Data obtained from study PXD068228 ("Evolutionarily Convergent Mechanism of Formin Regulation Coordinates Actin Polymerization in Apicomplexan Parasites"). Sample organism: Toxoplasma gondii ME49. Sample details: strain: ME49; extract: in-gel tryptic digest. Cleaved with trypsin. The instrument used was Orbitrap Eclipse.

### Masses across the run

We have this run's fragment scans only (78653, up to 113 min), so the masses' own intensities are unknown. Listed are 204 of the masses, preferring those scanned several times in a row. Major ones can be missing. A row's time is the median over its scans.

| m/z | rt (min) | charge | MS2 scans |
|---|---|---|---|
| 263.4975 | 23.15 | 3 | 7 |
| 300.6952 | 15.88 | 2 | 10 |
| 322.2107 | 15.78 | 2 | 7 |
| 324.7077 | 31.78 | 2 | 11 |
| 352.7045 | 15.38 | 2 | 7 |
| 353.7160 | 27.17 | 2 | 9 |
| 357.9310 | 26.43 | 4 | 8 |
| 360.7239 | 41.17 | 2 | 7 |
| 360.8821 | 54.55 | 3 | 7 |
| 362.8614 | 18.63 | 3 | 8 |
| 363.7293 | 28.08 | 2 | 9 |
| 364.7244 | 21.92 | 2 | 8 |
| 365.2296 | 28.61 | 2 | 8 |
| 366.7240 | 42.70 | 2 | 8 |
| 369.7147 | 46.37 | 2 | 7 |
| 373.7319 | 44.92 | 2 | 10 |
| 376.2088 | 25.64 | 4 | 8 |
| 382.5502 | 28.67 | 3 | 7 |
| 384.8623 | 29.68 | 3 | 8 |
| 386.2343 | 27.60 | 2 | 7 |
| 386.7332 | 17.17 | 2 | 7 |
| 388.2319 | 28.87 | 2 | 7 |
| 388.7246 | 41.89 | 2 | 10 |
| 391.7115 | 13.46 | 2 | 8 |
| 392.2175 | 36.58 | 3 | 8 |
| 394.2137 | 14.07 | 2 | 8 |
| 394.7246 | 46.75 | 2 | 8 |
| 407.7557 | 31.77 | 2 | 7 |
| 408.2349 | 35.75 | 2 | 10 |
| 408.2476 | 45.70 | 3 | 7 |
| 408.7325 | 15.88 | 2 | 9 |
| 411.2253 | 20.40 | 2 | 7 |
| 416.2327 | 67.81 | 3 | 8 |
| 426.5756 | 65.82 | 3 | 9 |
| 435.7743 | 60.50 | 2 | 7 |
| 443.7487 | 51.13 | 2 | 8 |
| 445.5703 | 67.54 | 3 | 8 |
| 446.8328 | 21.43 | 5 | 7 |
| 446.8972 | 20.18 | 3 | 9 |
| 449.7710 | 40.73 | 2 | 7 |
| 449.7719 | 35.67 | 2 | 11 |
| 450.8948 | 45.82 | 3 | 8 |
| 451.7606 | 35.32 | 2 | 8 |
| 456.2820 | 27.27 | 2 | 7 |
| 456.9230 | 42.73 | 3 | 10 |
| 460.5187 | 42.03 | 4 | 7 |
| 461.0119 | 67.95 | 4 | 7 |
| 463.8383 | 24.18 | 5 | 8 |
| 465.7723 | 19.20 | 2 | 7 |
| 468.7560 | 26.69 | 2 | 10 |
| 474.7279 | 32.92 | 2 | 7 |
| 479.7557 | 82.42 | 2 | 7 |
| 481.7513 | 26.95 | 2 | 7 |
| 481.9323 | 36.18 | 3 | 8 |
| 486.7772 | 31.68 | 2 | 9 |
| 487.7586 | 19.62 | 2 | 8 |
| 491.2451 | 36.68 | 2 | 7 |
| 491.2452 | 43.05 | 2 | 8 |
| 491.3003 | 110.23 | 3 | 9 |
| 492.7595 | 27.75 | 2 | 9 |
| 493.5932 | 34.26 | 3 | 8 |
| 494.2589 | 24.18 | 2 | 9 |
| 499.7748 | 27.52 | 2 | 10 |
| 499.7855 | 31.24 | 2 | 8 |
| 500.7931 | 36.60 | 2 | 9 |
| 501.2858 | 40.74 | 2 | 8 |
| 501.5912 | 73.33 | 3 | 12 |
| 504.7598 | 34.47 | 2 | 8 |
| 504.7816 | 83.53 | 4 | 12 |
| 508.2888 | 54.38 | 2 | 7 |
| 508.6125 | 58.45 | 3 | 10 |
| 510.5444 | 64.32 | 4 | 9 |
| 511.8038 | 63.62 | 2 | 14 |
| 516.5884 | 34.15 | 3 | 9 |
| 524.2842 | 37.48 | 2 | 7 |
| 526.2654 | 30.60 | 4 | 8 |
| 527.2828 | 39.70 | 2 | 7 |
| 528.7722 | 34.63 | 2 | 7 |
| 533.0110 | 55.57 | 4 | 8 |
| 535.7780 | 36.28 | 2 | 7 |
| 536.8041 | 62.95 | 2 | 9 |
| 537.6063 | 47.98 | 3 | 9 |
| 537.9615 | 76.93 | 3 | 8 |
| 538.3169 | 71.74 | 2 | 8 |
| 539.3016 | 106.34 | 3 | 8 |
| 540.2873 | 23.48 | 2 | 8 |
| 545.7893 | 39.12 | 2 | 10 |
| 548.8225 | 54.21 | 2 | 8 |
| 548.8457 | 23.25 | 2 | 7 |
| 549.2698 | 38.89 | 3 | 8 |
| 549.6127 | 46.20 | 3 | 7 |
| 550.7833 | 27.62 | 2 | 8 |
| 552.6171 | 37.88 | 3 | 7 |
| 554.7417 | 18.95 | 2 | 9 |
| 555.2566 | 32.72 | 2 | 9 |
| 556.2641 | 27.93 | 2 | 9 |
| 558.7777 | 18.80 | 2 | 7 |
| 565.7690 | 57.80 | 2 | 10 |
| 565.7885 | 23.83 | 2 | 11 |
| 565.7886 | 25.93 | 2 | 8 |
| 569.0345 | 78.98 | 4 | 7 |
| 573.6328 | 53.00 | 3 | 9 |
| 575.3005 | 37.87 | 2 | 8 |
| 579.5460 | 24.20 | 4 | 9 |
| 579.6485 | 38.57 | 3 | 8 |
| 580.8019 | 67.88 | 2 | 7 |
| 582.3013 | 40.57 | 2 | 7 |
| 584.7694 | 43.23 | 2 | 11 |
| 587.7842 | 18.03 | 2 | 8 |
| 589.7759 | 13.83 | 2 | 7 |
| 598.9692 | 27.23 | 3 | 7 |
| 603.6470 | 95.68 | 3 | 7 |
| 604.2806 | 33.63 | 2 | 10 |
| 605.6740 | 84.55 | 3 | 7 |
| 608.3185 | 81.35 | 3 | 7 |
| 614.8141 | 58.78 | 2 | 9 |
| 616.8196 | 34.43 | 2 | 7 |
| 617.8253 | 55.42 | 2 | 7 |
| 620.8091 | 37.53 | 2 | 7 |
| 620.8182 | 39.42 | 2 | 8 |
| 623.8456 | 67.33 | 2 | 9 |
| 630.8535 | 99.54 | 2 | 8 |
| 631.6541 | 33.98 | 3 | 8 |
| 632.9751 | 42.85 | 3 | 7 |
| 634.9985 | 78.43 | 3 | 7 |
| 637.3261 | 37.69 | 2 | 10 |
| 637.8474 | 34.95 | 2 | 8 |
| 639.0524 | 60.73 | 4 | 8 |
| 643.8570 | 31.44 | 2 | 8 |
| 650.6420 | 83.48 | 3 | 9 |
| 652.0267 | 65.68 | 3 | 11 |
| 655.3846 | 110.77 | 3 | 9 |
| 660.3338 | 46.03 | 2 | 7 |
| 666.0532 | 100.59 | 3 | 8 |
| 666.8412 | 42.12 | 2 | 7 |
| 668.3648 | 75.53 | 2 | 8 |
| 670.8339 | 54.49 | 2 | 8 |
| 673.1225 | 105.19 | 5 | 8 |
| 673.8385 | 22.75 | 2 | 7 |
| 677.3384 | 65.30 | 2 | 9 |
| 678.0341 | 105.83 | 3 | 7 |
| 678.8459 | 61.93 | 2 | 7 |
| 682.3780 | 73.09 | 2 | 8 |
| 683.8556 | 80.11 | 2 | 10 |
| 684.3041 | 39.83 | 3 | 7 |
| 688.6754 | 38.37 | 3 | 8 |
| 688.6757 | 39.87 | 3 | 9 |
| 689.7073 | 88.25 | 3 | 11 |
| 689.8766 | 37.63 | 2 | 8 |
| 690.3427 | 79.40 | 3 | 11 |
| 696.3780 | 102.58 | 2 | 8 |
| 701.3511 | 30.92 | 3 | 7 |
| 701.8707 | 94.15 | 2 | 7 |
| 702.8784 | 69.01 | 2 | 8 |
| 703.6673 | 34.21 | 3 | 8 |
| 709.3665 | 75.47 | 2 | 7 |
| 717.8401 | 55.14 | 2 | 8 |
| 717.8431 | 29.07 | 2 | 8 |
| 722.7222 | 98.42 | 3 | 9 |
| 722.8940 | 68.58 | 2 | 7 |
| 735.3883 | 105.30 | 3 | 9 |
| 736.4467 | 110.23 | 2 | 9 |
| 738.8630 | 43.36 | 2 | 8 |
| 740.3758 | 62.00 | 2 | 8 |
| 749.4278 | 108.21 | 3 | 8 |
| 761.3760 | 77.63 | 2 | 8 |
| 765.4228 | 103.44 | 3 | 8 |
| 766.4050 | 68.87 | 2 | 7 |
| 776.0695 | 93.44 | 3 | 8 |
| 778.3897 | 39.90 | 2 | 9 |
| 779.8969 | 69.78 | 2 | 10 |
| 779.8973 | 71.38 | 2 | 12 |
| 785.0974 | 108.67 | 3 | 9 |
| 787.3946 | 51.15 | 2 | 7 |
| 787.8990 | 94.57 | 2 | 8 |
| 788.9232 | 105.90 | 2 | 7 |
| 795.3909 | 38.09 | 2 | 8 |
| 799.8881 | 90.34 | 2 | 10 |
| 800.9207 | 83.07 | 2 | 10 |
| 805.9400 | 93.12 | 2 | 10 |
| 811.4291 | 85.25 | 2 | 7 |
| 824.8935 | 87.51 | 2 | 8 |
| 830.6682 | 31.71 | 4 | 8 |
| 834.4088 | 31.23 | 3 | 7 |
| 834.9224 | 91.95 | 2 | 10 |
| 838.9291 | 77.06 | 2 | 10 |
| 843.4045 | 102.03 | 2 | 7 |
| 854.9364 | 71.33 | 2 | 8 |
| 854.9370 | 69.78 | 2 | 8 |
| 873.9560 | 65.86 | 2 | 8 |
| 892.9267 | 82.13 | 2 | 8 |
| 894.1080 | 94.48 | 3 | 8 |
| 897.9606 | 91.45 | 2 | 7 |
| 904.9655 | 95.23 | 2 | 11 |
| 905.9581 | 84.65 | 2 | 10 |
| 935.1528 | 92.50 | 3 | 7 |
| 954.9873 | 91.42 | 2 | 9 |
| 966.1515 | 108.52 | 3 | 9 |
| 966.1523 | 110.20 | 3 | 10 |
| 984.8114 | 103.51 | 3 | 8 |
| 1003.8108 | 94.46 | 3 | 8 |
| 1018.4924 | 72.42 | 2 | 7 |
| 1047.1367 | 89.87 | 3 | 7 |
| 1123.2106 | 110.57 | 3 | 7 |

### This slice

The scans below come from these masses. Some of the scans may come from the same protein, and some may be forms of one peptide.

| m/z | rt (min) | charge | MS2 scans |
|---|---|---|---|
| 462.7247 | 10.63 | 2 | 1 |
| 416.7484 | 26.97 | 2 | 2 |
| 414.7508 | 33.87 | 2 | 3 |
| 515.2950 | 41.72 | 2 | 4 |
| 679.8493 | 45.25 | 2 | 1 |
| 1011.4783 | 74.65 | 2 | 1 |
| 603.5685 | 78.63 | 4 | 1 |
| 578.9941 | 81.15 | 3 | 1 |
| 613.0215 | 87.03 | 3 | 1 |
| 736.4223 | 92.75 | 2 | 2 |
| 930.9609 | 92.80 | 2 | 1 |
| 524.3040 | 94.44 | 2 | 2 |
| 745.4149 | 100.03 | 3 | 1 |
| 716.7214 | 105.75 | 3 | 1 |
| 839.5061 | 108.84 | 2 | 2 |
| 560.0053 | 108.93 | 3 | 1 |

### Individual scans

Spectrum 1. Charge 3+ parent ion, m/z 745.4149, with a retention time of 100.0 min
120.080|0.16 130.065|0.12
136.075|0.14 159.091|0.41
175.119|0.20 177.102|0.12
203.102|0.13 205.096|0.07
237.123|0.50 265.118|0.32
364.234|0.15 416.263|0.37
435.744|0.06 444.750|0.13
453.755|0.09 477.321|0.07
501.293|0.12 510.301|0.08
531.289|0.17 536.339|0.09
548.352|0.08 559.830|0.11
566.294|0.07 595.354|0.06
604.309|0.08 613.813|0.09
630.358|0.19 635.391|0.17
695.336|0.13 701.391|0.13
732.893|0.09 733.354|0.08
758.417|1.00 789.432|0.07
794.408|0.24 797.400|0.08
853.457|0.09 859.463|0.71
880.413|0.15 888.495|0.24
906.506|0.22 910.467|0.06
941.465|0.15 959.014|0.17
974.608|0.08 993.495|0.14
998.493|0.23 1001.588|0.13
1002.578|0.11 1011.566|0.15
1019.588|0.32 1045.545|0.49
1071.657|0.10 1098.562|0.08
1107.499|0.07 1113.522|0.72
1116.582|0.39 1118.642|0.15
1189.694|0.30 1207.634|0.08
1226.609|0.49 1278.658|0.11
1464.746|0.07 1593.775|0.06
Call: LLHLASPSSLVAWTGAVDGAIR (99%)
Protein: WD domain, G-beta repeat-containing protein (TGME49_228100, S8EXY8)
Fragment assignments:
- imm W, 159.091
- y1+, 175.119
- b3+, 364.234
- y4+, 416.263
- b9-H2O++, 444.750
- b9++, 453.755
- b4+, 477.321
- b10-H2O++, 501.293
- b10++, 510.301
- y5+, 531.289
- b5+, 548.352
- b11++, 559.830
- b12++, 595.354
- y6+, 630.358
- b6+, 635.391
- y7+, 701.391
- y8+, 758.417
- y9+, 859.463
- b9-H2O+, 888.495
- b9+, 906.506
- b10-H2O+, 1001.588
- b10+, 1019.588
- y10+, 1045.545
- y11-H2O+, 1098.562
- y11+, 1116.582
- b12+, 1189.694

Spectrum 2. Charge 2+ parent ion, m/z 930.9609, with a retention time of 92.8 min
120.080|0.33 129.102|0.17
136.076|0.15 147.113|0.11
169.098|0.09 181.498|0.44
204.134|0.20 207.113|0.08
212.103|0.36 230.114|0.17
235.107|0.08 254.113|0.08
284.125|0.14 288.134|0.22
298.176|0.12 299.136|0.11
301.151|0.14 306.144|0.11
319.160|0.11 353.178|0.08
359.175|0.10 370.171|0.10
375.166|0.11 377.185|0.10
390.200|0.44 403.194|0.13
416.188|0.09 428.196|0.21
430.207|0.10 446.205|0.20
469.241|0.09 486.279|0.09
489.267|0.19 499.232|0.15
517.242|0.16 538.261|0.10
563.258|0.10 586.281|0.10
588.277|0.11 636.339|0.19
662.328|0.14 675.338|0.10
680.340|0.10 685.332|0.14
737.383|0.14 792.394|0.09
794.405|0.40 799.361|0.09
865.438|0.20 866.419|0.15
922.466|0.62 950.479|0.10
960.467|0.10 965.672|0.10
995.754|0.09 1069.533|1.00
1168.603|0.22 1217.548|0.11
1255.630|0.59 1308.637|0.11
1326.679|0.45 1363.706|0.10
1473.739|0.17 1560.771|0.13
Call: ASAASFASVFGAGTFVADGK (99%)
Protein: WD domain, G-beta repeat-containing protein (TGME49_228100, S8EXY8)
Fragment assignments:
- imm F, 120.080
- y1-H2O+, 129.102
- y1+, 147.113
- y2+, 204.134
- internal SF-CO, 207.113
- b3-H2O+, 212.103
- b3+, 230.114
- internal SF, 235.107
- internal ASF-H2O, 288.134
- b4+, 301.151
- internal ASF, 306.144
- y3+, 319.160
- b5-H2O+, 370.171
- internal AASF, 377.185
- y4+, 390.200
- y5+, 489.267
- b6-H2O+, 517.242
- b7-H2O+, 588.277
- y6+, 636.339
- y7+, 737.383
- b9+, 792.394
- y8+, 794.405
- y9+, 865.438
- y10+, 922.466
- y11+, 1069.533
- y12+, 1168.603
- y13+, 1255.630
- y14+, 1326.679
- y15+, 1473.739
- y16+, 1560.771

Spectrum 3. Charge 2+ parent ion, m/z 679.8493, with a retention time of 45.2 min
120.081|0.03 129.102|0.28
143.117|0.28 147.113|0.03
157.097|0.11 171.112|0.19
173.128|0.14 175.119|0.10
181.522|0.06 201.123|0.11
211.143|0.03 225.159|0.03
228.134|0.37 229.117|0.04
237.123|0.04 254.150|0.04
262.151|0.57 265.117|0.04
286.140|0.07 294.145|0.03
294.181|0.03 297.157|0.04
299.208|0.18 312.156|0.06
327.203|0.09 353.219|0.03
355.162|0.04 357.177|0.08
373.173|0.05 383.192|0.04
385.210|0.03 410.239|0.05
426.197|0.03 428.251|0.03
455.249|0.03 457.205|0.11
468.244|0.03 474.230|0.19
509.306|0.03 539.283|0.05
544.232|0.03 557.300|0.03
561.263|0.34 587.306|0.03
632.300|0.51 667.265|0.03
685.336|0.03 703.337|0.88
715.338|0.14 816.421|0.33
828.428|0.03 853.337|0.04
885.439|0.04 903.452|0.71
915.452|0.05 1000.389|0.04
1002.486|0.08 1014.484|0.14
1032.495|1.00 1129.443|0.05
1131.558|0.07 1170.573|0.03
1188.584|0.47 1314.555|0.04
Call: AVGVESLAASPDSR (99%)
Protein: WD domain, G-beta repeat-containing protein (TGME49_228100, S8EXY8)
Fragment assignments:
- internal VG-CO, 129.102
- a2+, 143.117
- internal VG, 157.097
- b2+, 171.112
- internal SL-CO, 173.128
- y1+, 175.119
- internal SL, 201.123
- b3+, 228.134
- internal VE, 229.117
- y2+, 262.151
- internal GVE, 286.140
- a4+, 299.208
- b4+, 327.203
- internal GVES, 373.173
- internal VGVE, 385.210
- y4-NH3+, 457.205
- y4+, 474.230
- y5-NH3+, 544.232
- y5+, 561.263
- y6+, 632.300
- y7+, 703.337
- y8+, 816.421
- y9-H2O+, 885.439
- y9+, 903.452
- y10-H2O+, 1014.484
- y10+, 1032.495
- y11+, 1131.558
- y12-H2O+, 1170.573
- y12+, 1188.584

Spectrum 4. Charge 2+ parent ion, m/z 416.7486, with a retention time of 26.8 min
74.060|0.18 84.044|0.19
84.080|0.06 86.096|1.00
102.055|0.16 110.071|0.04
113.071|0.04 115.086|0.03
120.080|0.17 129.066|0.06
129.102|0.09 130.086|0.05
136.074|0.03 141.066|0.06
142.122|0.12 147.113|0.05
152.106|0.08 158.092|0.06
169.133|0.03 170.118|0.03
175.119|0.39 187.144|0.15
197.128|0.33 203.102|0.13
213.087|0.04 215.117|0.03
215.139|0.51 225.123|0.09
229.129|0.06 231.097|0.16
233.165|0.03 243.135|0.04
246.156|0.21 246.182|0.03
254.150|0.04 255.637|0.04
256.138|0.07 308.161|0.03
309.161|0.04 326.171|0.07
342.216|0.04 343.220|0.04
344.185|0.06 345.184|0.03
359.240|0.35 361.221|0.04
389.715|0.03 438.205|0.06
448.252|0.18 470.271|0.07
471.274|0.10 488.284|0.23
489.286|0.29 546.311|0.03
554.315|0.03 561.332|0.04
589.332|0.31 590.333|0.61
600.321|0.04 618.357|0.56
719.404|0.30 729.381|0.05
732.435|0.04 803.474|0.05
Call: LTGLSSVR (99%)
Protein: WD domain, G-beta repeat-containing protein (TGME49_228100, S8EXY8)
Fragment assignments:
- imm T, 74.060
- imm L/I, 86.096
- y1-NH3+, 158.092
- y1+, 175.119
- a2+, 187.144
- b2-H2O+, 197.128
- b2+, 215.139
- b3-H2O+, 254.150
- y3+, 361.221
- y4+, 448.252
- y5+, 561.332
- y6+, 618.357
- y7+, 719.404

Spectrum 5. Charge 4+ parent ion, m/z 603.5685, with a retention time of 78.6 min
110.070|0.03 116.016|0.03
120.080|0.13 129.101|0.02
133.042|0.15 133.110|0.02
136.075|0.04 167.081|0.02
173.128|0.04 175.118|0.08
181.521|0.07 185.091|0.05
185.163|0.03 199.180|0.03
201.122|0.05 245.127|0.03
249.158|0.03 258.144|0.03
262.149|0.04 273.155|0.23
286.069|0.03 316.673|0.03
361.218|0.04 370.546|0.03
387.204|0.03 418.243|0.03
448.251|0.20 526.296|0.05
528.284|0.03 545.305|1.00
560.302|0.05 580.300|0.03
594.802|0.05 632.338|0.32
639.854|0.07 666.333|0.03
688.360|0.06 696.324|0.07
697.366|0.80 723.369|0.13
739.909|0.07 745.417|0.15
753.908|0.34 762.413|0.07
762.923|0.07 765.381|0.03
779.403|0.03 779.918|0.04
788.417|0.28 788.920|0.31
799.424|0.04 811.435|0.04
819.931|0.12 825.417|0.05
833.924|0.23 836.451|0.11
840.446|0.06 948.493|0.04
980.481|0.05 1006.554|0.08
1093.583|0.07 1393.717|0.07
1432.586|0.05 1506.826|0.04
Call: GAFGLHTRPLVEDLC(cam)LSPSVSR (99%)
Protein: WD domain, G-beta repeat-containing protein (TGME49_228100, S8EXY8)
Fragment assignments:
- imm H, 110.070
- imm F, 120.080
- imm C(cam), 133.042
- internal SP-H2O, 167.081
- internal LS-CO, 173.128
- y1+, 175.118
- internal SP, 185.091
- internal LS, 201.122
- y2-NH3+, 245.127
- y2+, 262.149
- y5++, 273.155
- y6++, 316.673
- y3+, 361.218
- internal LC(cam)L, 387.204
- y4+, 448.251
- y5-NH3+, 528.284
- y5+, 545.305
- y6+, 632.338
- b12++, 639.854
- b7-H2O+, 666.333
- b13-H2O++, 688.360
- b13++, 697.366
- y7+, 745.417
- b14++, 753.908
- b15-NH3++, 825.417
- b15++, 833.924
- b8+, 840.446
- b13+, 1393.717
- b14+, 1506.826

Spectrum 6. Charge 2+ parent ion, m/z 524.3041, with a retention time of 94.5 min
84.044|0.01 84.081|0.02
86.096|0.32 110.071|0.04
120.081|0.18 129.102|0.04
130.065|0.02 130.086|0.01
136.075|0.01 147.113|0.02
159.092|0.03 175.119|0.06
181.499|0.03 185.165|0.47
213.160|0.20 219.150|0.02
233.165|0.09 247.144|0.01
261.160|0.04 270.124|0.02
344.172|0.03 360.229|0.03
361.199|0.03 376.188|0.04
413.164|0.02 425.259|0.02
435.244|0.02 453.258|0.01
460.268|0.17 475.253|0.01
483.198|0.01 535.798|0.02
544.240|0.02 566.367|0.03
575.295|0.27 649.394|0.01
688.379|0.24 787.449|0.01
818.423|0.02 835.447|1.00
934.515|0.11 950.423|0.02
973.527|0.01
Call: LVFLDVWR (99%)
Protein: WD domain, G-beta repeat-containing protein (TGME49_228100, S8EXY8)
Fragment assignments:
- imm L/I, 86.096
- imm F, 120.081
- imm W, 159.092
- y1+, 175.119
- a2+, 185.165
- b2+, 213.160
- internal VF-CO, 219.150
- internal FL-CO, 233.165
- internal VF, 247.144
- internal FL, 261.160
- y2-NH3+, 344.172
- b3+, 360.229
- y2+, 361.199
- internal FLD, 376.188
- y3+, 460.268
- internal VFLD, 475.253
- y4+, 575.295
- y5+, 688.379
- y6-NH3+, 818.423
- y6+, 835.447
- y7+, 934.515

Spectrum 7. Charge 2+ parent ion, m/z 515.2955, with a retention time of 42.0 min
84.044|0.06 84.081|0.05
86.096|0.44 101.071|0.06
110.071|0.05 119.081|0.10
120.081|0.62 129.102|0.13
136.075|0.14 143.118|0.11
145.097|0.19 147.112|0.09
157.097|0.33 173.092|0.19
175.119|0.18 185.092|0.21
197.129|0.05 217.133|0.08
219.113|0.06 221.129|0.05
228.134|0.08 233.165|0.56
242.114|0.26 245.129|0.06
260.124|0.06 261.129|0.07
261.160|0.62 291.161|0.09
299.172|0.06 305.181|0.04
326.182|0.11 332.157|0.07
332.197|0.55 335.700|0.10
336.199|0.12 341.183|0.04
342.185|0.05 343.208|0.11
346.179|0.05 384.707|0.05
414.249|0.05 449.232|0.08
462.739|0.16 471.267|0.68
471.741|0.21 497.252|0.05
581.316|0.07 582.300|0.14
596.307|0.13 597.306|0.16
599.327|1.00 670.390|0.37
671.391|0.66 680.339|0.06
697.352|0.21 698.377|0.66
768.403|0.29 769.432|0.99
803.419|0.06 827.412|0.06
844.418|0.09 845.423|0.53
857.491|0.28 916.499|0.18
Call: LFAVQGAPAR (99%)
Protein: WD domain, G-beta repeat-containing protein (TGME49_228100, S8EXY8)
Fragment assignments:
- imm Q-NH3, 84.044
- imm L/I, 86.096
- imm Q, 101.071
- imm F, 120.081
- y1+, 175.119
- internal FA, 219.113
- internal VQ, 228.134
- a2+, 233.165
- b2+, 261.160
- internal AVQ, 299.172
- y3-NH3+, 326.182
- b3+, 332.197
- y3+, 343.208
- y4+, 414.249
- y5+, 471.267
- y6-NH3+, 582.300
- y6+, 599.327
- y8+, 769.432
- y9+, 916.499

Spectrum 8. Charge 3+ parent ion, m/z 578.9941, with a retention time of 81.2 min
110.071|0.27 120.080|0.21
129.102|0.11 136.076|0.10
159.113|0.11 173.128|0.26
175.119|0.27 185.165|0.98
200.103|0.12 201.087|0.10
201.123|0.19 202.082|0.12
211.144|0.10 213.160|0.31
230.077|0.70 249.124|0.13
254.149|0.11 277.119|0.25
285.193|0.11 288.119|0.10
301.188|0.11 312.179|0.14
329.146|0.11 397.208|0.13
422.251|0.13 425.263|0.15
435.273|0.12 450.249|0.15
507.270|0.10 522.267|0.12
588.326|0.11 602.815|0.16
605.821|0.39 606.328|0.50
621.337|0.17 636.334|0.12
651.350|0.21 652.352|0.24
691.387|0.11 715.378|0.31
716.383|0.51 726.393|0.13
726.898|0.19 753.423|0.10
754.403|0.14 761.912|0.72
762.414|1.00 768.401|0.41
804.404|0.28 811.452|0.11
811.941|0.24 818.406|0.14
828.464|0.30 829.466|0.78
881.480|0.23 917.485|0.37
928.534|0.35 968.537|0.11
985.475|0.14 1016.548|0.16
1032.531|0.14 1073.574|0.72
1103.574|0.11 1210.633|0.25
Call: LVAAGLHGVISEWNLR (99%)
Protein: WD domain, G-beta repeat-containing protein (TGME49_228100, S8EXY8)
Fragment assignments:
- imm H, 110.071
- y1+, 175.119
- a2+, 185.165
- internal AAG, 200.103
- b2+, 213.160
- y4+, 588.326
- y10++, 605.821
- y10++ M+1, 606.328
- b14-H2O++, 715.378
- y13++, 726.393
- y13++ M+1, 726.898
- y14++, 761.912
- y14++ M+1, 762.414
- y6+, 804.404
- y15++, 811.452
- y7+, 917.485
- y8+, 1016.548
- y9+, 1073.574
- y10+, 1210.633
Looks chimeric with: LSAEMTATLM(ox)M(ox)VLHR [z=3] - b2+ 201.123, y2+ 312.179, y3+ 425.263, y6+ 818.406, y8+ 1032.531, y9+ 1103.574

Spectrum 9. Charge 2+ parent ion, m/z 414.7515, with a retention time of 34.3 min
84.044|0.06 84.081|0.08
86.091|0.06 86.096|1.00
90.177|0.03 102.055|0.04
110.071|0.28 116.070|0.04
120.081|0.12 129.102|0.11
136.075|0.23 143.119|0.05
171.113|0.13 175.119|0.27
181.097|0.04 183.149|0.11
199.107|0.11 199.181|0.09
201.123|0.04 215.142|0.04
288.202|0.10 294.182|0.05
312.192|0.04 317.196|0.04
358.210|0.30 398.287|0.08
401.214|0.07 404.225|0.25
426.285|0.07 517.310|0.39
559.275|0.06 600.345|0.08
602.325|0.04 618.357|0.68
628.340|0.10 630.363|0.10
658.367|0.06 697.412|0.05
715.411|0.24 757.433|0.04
Call: LPTLSAAR (99%)
Protein: WD domain, G-beta repeat-containing protein (TGME49_228100, S8EXY8)
Fragment assignments:
- imm L/I, 86.096
- internal PT-CO, 171.113
- y1+, 175.119
- internal PT-H2O, 181.097
- a2+, 183.149
- internal PT, 199.107
- internal LS, 201.123
- b3-H2O+, 294.182
- b3+, 312.192
- y3+, 317.196
- y7++, 358.210
- y4+, 404.225
- y5+, 517.310
- y6-H2O+, 600.345
- y6+, 618.357
- y7+, 715.411

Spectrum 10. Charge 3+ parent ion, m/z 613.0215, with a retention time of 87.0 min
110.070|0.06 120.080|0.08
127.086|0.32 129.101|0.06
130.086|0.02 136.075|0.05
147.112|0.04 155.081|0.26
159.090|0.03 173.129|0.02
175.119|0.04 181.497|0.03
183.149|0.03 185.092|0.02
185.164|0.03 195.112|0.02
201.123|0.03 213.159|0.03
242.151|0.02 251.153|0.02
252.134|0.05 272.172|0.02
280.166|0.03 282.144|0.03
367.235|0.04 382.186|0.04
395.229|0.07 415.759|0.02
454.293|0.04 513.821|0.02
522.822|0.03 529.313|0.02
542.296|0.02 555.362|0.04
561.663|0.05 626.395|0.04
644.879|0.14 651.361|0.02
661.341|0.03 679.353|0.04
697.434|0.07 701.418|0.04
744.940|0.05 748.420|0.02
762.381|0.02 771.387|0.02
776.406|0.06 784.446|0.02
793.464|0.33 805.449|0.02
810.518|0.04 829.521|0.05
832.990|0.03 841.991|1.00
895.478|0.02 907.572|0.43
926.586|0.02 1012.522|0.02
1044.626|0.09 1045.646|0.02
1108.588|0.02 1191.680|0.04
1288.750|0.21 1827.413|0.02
Call: GPPPSLPFHPLAAGILPR (99%)
Protein: WD domain, G-beta repeat-containing protein (TGME49_228100, S8EXY8)
Fragment assignments:
- imm H, 110.070
- imm F, 120.080
- a2+, 127.086
- b2+, 155.081
- internal SL-CO, 173.129
- y1+, 175.119
- internal PS, 185.092
- internal PP, 195.112
- internal SL, 201.123
- internal AGI, 242.151
- b3+, 252.134
- y2+, 272.172
- internal PPS, 282.144
- internal PFH, 382.186
- internal PPSL, 395.229
- y9++, 454.293
- y10++, 522.822
- y15+++, 529.313
- internal PSLPF, 542.296
- y5+, 555.362
- y16+++, 561.663
- y6+, 626.395
- y12++, 644.879
- internal PSLPFH, 679.353
- y7+, 697.434
- y13++, 701.418
- y14++, 744.940
- y15++, 793.464
- y8+, 810.518
- y16-H2O++, 832.990
- y16++, 841.991
- y9+, 907.572
- y10+, 1044.626
- y12+, 1288.750

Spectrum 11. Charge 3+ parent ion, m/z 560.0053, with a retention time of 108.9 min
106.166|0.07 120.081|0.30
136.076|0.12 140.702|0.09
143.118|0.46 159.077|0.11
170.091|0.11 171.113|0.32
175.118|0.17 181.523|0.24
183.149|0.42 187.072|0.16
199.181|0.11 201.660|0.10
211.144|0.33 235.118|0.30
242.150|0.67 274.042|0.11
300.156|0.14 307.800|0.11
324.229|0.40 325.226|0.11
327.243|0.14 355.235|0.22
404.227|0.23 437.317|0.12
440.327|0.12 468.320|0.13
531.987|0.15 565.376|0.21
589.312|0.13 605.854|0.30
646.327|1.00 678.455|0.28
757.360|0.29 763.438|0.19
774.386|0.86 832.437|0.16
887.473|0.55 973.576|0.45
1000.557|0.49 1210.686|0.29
Call: GLALLPLLLQGNAAGTR (99%)
Protein: WD domain, G-beta repeat-containing protein (TGME49_228100, S8EXY8)
Fragment assignments:
- a2+, 143.118
- internal GT, 159.077
- b2+, 171.113
- y1+, 175.118
- internal LP-CO, 183.149
- internal LP, 211.144
- b3+, 242.150
- internal LLP, 324.229
- b4+, 355.235
- y4+, 404.227
- a5+, 440.327
- b5+, 468.320
- b6+, 565.376
- y6+, 589.312
- y12++, 605.854
- y7+, 646.327
- b7+, 678.455
- y8-NH3+, 757.360
- y8+, 774.386
- y9+, 887.473
- y10+, 1000.557
- y12+, 1210.686

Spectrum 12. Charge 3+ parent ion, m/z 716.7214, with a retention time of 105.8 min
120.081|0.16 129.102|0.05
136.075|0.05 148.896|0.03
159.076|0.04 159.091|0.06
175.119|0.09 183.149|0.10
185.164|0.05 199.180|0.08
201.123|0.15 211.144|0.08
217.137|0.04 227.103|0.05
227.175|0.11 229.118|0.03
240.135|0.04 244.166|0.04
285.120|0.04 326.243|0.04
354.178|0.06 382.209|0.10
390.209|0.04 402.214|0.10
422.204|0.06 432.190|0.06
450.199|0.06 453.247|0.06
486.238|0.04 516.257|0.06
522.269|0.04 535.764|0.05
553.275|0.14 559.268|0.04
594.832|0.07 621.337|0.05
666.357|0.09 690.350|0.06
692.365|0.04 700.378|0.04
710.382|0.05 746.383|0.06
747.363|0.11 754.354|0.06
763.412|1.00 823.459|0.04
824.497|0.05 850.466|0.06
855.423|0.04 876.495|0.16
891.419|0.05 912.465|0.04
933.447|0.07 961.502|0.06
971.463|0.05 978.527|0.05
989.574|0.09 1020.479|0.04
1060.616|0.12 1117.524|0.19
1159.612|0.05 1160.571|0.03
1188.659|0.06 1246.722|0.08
Call: SASGFPAANVSVALLPLYASGR (99%)
Protein: WD domain, G-beta repeat-containing protein (TGME49_228100, S8EXY8)
Fragment assignments:
- imm F, 120.081
- imm Y, 136.075
- b2+, 159.076
- y1+, 175.119
- internal LP-CO, 183.149
- internal LL-CO, 199.180
- internal LP, 211.144
- internal LL, 227.175
- internal PAA, 240.135
- b4-H2O+, 285.120
- internal PAAN, 354.178
- y7++, 382.209
- y4+, 390.209
- a5+, 422.204
- b5-H2O+, 432.190
- b5+, 450.199
- internal PAANV, 453.247
- y5+, 553.275
- y6+, 666.357
- y7-NH3+, 746.383
- y7+, 763.412
- y8+, 876.495
- b11-H2O+, 971.463
- y9+, 989.574
- y10+, 1060.616
- y12+, 1246.722

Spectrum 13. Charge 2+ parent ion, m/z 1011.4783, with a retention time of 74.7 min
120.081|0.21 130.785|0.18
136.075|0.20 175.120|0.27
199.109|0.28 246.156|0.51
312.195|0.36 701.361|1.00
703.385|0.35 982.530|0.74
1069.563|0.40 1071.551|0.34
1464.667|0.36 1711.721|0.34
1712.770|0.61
Call: TPISC(cam)SC(cam)FSPALPVGSDAR (90%)
Protein: WD domain, G-beta repeat-containing protein (TGME49_228100, S8EXY8)
Fragment assignments:
- imm F, 120.081
- y1+, 175.120
- b2+, 199.109
- y2+, 246.156
- b3+, 312.195
- y7+, 701.361
- y10+, 982.530
- y11+, 1069.563

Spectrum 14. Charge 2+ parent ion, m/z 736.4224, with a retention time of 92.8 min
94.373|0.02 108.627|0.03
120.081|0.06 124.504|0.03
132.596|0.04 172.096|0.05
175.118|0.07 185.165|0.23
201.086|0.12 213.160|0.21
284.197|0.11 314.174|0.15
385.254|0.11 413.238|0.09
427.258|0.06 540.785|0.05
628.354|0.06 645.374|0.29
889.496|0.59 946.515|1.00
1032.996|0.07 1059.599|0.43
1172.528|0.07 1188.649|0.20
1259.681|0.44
Call: VLAELGPFPYPIR (99%)
Protein: WD domain, G-beta repeat-containing protein (TGME49_228100, S8EXY8)
Fragment assignments:
- imm F, 120.081
- y1+, 175.118
- a2+, 185.165
- internal AE, 201.086
- b2+, 213.160
- b3+, 284.197
- internal LAE, 314.174
- y3+, 385.254
- b4+, 413.238
- internal LAEL, 427.258
- y5+, 645.374
- y7+, 889.496
- y8+, 946.515
- y9+, 1059.599
- y10+, 1188.649
- y11+, 1259.681

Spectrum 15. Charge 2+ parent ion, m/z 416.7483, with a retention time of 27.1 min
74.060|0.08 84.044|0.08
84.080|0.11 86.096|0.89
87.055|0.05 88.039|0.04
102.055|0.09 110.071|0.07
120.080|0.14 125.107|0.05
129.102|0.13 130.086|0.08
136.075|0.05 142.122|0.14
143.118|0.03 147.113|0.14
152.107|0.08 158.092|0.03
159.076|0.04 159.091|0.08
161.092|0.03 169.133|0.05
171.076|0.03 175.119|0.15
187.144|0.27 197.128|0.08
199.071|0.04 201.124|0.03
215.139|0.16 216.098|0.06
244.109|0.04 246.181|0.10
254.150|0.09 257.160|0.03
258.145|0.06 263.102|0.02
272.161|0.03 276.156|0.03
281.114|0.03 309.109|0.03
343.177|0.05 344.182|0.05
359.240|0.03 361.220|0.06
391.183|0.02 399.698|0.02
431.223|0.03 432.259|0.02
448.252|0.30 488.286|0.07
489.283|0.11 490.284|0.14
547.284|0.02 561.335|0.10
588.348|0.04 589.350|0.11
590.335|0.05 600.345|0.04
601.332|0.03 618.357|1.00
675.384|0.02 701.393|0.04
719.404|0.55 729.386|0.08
Same precursor as scan 4 and at about the same time. Shared peaks include scan 4's b2+, y1+, y3+, y4+, y5+, y6+ and y7+.
Call: LTGLSSVR (99%)
Protein: WD domain, G-beta repeat-containing protein (TGME49_228100, S8EXY8)
Fragment assignments:
- imm T, 74.060
- imm L/I, 86.096
- y1-NH3+, 158.092
- internal TG, 159.076
- y1+, 175.119
- a2+, 187.144
- b2-H2O+, 197.128
- internal LS, 201.124
- b2+, 215.139
- b3-H2O+, 254.150
- y2-NH3+, 257.160
- internal GLS, 258.145
- b3+, 272.161
- y3+, 361.220
- y4-NH3+, 431.223
- y4+, 448.252
- y5+, 561.335
- y6-H2O+, 600.345
- y6-NH3+, 601.332
- y6+, 618.357
- y7-H2O+, 701.393
- y7+, 719.404

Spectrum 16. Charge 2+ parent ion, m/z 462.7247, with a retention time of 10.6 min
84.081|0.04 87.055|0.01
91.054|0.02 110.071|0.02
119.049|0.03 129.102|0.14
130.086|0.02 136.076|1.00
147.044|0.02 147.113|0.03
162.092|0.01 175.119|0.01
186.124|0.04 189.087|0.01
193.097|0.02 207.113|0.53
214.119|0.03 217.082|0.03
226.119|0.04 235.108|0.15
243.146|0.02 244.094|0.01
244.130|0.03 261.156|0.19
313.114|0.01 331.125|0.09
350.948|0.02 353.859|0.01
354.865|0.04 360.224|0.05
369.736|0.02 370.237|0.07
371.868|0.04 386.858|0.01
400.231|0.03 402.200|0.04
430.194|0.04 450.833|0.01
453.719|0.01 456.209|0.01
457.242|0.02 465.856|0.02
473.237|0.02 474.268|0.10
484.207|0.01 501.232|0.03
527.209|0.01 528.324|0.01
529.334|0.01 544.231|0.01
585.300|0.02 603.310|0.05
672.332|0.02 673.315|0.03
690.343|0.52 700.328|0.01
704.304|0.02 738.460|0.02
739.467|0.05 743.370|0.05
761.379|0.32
Call: FSSELADR (98%)
Protein: WD domain, G-beta repeat-containing protein (TGME49_228100, S8EXY8)
Fragment assignments:
- y1+, 175.119
- a2+, 207.113
- b2+, 235.108
- precursor-H2O++, 453.719
- y4-NH3+, 457.242
- y4+, 474.268
- y5-H2O+, 585.300
- y5+, 603.310
- y6-H2O+, 672.332
- y6-NH3+, 673.315
- y6+, 690.343

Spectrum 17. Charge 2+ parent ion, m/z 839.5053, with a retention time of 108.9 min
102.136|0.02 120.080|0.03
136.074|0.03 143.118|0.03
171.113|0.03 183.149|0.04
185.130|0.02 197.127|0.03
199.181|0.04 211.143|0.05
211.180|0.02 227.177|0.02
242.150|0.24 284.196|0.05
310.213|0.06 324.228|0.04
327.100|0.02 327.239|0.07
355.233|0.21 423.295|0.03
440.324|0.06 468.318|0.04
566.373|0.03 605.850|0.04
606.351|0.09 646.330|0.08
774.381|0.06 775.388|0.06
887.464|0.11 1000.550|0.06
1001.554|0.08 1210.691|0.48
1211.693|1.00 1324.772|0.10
Same neutral mass as scan 11, at another charge and at about the same time. Recurring here: scan 11's b4+, b5+, y7+, y8+, y9+, y10+, y12+ and y12++.
Call: GLALLPLLLQGNAAGTR (99%)
Protein: WD domain, G-beta repeat-containing protein (TGME49_228100, S8EXY8)
Fragment assignments:
- a2+, 143.118
- b2+, 171.113
- internal LP-CO, 183.149
- internal LA, 185.130
- internal LL-CO, 199.181
- internal LP, 211.143
- internal LL, 227.177
- b3+, 242.150
- internal LLP, 324.228
- a4+, 327.239
- b4+, 355.233
- a5+, 440.324
- b5+, 468.318
- y12++, 605.850
- y7+, 646.330
- y8+, 774.381
- y9+, 887.464
- y10+, 1000.550
- y12+, 1210.691

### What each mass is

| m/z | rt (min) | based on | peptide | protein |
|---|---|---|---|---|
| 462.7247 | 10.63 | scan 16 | FSSELADR | WD domain, G-beta repeat-containing protein (S8EXY8) |
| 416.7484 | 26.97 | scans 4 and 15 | LTGLSSVR | WD domain, G-beta repeat-containing protein (S8EXY8) |
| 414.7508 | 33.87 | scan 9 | LPTLSAAR | WD domain, G-beta repeat-containing protein (S8EXY8) |
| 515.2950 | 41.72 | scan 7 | LFAVQGAPAR | WD domain, G-beta repeat-containing protein (S8EXY8) |
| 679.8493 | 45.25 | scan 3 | AVGVESLAASPDSR | WD domain, G-beta repeat-containing protein (S8EXY8) |
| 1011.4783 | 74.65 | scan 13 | TPISC(cam)SC(cam)FSPALPVGSDAR | WD domain, G-beta repeat-containing protein (S8EXY8) |
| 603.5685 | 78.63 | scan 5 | GAFGLHTRPLVEDLC(cam)LSPSVSR | WD domain, G-beta repeat-containing protein (S8EXY8) |
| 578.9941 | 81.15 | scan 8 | LVAAGLHGVISEWNLR | WD domain, G-beta repeat-containing protein (S8EXY8) |
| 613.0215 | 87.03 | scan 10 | GPPPSLPFHPLAAGILPR | WD domain, G-beta repeat-containing protein (S8EXY8) |
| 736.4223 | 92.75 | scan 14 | VLAELGPFPYPIR | WD domain, G-beta repeat-containing protein (S8EXY8) |
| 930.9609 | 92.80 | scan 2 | ASAASFASVFGAGTFVADGK | WD domain, G-beta repeat-containing protein (S8EXY8) |
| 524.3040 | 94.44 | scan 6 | LVFLDVWR | WD domain, G-beta repeat-containing protein (S8EXY8) |
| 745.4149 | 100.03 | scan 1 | LLHLASPSSLVAWTGAVDGAIR | WD domain, G-beta repeat-containing protein (S8EXY8) |
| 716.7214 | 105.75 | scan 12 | SASGFPAANVSVALLPLYASGR | WD domain, G-beta repeat-containing protein (S8EXY8) |
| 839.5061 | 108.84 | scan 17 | GLALLPLLLQGNAAGTR | WD domain, G-beta repeat-containing protein (S8EXY8) |
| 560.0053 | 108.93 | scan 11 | GLALLPLLLQGNAAGTR | WD domain, G-beta repeat-containing protein (S8EXY8) |

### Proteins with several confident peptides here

- Scans 1, 2, 3, 4, 5, 6, 7, 8, 9, 10, 11, 12, 13, 14, 15, 16 and 17: 15 peptides of WD domain, G-beta repeat-containing protein (TGME49_228100, S8EXY8). These scans cover residues 15-28, 123-138, 179-188, 252-271, 419-435, 438-459, 464-489, 632-639, 724-731, 735-747, 790-808, 973-980, 1066-1087 and 1090-1111 of its 1314 residues.